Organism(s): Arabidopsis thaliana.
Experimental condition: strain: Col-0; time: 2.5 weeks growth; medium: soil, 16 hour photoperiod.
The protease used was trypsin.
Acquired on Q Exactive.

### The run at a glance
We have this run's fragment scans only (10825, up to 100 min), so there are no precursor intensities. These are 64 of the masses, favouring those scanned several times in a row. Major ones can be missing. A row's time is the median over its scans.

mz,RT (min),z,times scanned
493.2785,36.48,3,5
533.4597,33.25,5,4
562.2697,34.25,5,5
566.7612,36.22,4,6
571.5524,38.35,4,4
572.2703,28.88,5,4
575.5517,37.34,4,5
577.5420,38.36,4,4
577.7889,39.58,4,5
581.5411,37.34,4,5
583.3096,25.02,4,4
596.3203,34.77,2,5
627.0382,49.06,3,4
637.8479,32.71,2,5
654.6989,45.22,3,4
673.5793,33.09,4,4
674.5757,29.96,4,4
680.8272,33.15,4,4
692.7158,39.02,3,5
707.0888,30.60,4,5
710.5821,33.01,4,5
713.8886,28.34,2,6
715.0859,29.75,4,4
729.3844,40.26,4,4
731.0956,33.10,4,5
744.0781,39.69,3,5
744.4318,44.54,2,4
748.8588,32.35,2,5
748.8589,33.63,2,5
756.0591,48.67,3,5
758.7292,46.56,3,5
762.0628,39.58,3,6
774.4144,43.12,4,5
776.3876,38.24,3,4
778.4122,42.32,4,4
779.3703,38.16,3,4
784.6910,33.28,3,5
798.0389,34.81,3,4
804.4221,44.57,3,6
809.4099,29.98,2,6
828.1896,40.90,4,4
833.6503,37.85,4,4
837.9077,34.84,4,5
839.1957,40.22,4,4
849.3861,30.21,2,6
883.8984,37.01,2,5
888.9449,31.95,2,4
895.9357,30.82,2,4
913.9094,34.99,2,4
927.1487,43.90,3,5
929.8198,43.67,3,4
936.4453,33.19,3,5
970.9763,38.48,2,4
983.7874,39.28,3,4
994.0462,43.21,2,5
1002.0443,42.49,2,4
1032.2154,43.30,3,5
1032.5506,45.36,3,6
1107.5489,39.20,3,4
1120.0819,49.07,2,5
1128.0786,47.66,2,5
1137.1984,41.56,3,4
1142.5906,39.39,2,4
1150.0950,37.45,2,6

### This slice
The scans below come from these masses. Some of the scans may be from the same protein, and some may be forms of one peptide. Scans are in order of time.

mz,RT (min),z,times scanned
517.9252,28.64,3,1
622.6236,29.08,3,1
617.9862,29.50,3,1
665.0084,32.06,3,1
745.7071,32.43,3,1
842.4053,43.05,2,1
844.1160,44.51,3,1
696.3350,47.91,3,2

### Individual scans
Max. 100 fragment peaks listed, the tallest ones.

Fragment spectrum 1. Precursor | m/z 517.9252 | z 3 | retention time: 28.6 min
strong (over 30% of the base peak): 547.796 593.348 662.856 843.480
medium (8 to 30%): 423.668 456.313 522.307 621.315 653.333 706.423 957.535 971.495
Proposed sequence: YFM[Oxidation]HNHLAFTVR
ID confidence: almost certain
Could also be: none close
What each peak is: 522.307 -> y4, 593.348 -> y5, 706.423 -> y6, 843.480 -> y7, 957.535 -> y8, 547.796 -> y9²⁺, 621.315 -> y10²⁺, 423.668 -> b6²⁺

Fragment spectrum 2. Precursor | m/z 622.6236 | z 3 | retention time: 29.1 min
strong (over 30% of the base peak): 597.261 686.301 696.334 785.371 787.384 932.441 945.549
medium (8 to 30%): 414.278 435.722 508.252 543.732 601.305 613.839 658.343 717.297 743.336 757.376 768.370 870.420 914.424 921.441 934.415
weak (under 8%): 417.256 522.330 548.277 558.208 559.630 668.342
Proposed sequence: KPESEDVFM[Oxidation]EEDVAPK
ID confidence: highly likely
Could also be: none close
What each peak is: 414.278 -> y4, 658.343 -> y6, 787.384 -> y7, 934.415 -> y8, 686.301 -> b6, 785.371 -> b7, 932.441 -> b8, 870.420 -> y8-CH4SO, 914.424 -> b8-H2O, 757.376 -> a7, 558.208 -> internal PESED

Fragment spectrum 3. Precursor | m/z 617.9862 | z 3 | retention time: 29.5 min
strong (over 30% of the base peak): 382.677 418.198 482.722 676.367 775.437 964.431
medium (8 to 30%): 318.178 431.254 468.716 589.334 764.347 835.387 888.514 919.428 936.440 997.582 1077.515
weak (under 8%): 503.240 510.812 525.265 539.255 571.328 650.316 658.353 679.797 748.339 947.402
Proposed sequence: LHDHFNAEIVSGTIGNK
ID confidence: almost certain
Could also be: none close
What each peak is: 318.178 -> y3, 431.254 -> y4, 589.334 -> y6, 676.367 -> y7, 775.437 -> y8, 888.514 -> y9, 503.240 -> b4, 650.316 -> b5, 764.347 -> b6, 382.677 -> b6²⁺, 835.387 -> b7, 418.198 -> b7²⁺, 964.431 -> b8, 482.722 -> b8²⁺, 1077.515 -> b9, 539.255 -> b9²⁺, 571.328 -> y6-H2O, 658.353 -> y7-H2O, 947.402 -> b8-NH3, 936.440 -> a8

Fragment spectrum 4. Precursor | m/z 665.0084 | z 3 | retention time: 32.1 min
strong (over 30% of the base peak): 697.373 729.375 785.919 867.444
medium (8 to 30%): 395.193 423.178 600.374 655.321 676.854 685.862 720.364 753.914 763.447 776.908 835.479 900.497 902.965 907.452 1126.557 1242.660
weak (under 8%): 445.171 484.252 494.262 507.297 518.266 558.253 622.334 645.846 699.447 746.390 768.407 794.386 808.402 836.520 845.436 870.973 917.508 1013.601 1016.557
Proposed sequence: TSAYISQNDLHVGIM[Oxidation]TVK
ID confidence: almost certain
Could also be: none close
What each peak is: 494.262 -> y4, 763.447 -> y7, 900.497 -> y8, 1013.601 -> y9, 507.297 -> y9²⁺, 1242.660 -> y11, 685.862 -> y12²⁺, 729.375 -> y13²⁺, 785.919 -> y14²⁺, 867.444 -> y15²⁺, 902.965 -> y16²⁺, 600.374 -> y6-CH4SO, 676.854 -> y12-H2O²⁺, 697.373 -> y13-CH4SO²⁺, 720.364 -> y13-H2O²⁺, 776.908 -> y14-H2O²⁺, 870.973 -> y16-CH4SO²⁺, 518.266 -> b5-H2O, 445.171 -> internal SQND

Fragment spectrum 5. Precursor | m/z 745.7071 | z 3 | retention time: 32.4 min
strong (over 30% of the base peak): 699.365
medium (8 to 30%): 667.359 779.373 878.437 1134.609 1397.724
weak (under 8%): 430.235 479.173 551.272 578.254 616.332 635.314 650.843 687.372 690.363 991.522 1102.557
Proposed sequence: GYEEVFIPPTPTAQM[Oxidation]KPGEK
ID confidence: highly likely
Could also be: none close
What each peak is: 430.235 -> y4, 1102.557 -> y10, 650.843 -> y12²⁺, 1397.724 -> y13, 699.365 -> y13²⁺, 479.173 -> b4, 578.254 -> b5, 690.363 -> y13-H2O²⁺

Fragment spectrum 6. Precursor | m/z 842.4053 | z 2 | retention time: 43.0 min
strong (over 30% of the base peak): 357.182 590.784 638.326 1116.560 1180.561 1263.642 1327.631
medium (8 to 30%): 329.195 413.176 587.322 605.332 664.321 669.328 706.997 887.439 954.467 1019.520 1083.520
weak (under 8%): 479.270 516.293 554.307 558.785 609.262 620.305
Proposed sequence: DAGIFPEADVDLFM[Oxidation]K
ID confidence: highly likely
Could also be: none close
What each peak is: 554.307 -> y4, 669.328 -> y5, 954.467 -> y8, 1083.520 -> y9, 1180.561 -> y10, 590.784 -> y10²⁺, 1327.631 -> y11, 664.321 -> y11²⁺, 357.182 -> b4, 605.332 -> y5-CH4SO, 1116.560 -> y10-CH4SO, 558.785 -> y10-CH4SO²⁺, 1263.642 -> y11-CH4SO

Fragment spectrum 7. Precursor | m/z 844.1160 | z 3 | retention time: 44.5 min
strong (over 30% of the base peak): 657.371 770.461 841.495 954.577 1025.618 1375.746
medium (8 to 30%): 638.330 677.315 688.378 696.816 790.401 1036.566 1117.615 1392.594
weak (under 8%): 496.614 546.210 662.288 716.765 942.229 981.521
Proposed sequence: TAFEDLIGSGEANSLALALPQGTVR
ID confidence: highly likely
Could also be: none close
What each peak is: 657.371 -> y6, 770.461 -> y7, 841.495 -> y8, 954.577 -> y9, 1025.618 -> y10, 677.315 -> b6, 790.401 -> b7

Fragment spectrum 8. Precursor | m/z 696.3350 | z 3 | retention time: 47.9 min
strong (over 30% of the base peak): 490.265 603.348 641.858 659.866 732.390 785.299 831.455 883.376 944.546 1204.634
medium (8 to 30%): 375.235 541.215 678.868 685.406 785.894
Proposed sequence: M[Oxidation]M[Oxidation]FVDQVMELVELDSLR
ID confidence: almost certain
Could also be: none close
What each peak is: 375.235 -> y3, 490.265 -> y4, 603.348 -> y5, 732.390 -> y6, 831.455 -> y7, 944.546 -> y8, 1204.634 -> y10, 541.215 -> b4, 883.376 -> b7

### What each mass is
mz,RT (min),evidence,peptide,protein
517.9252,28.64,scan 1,YFM[Oxidation]HNHLAFTVR,TMN9
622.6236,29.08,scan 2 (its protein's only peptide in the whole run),KPESEDVFM[Oxidation]EEDVAPK,DOT2 (rests on one peptide)
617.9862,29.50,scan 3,LHDHFNAEIVSGTIGNK,BRR2C
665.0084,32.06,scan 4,TSAYISQNDLHVGIM[Oxidation]TVK,ABCG36 (or a close relative)
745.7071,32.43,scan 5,GYEEVFIPPTPTAQM[Oxidation]KPGEK,BRR2C
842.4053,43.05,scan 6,DAGIFPEADVDLFM[Oxidation]K,ABCG36 (or a close relative)
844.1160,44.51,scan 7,TAFEDLIGSGEANSLALALPQGTVR,BRR2C
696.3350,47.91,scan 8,M[Oxidation]M[Oxidation]FVDQVMELVELDSLR,ABCG36

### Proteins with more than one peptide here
- Scans 3, 5 and 7: 3 peptides of DExH-box ATP-dependent RNA helicase DExH14 (BRR2C, Q9FNQ1). These scans cover residues 439-463, 468-487 and 1760-1776 of its 2157 residues.
- Scans 4, 6 and 8: 3 peptides of ABC transporter G family member 36 (ABCG36, Q9XIE2). These scans cover residues 246-263, 291-305 and 991-1007 of its 1469 residues. 2 of the peptides could also come from a close relative.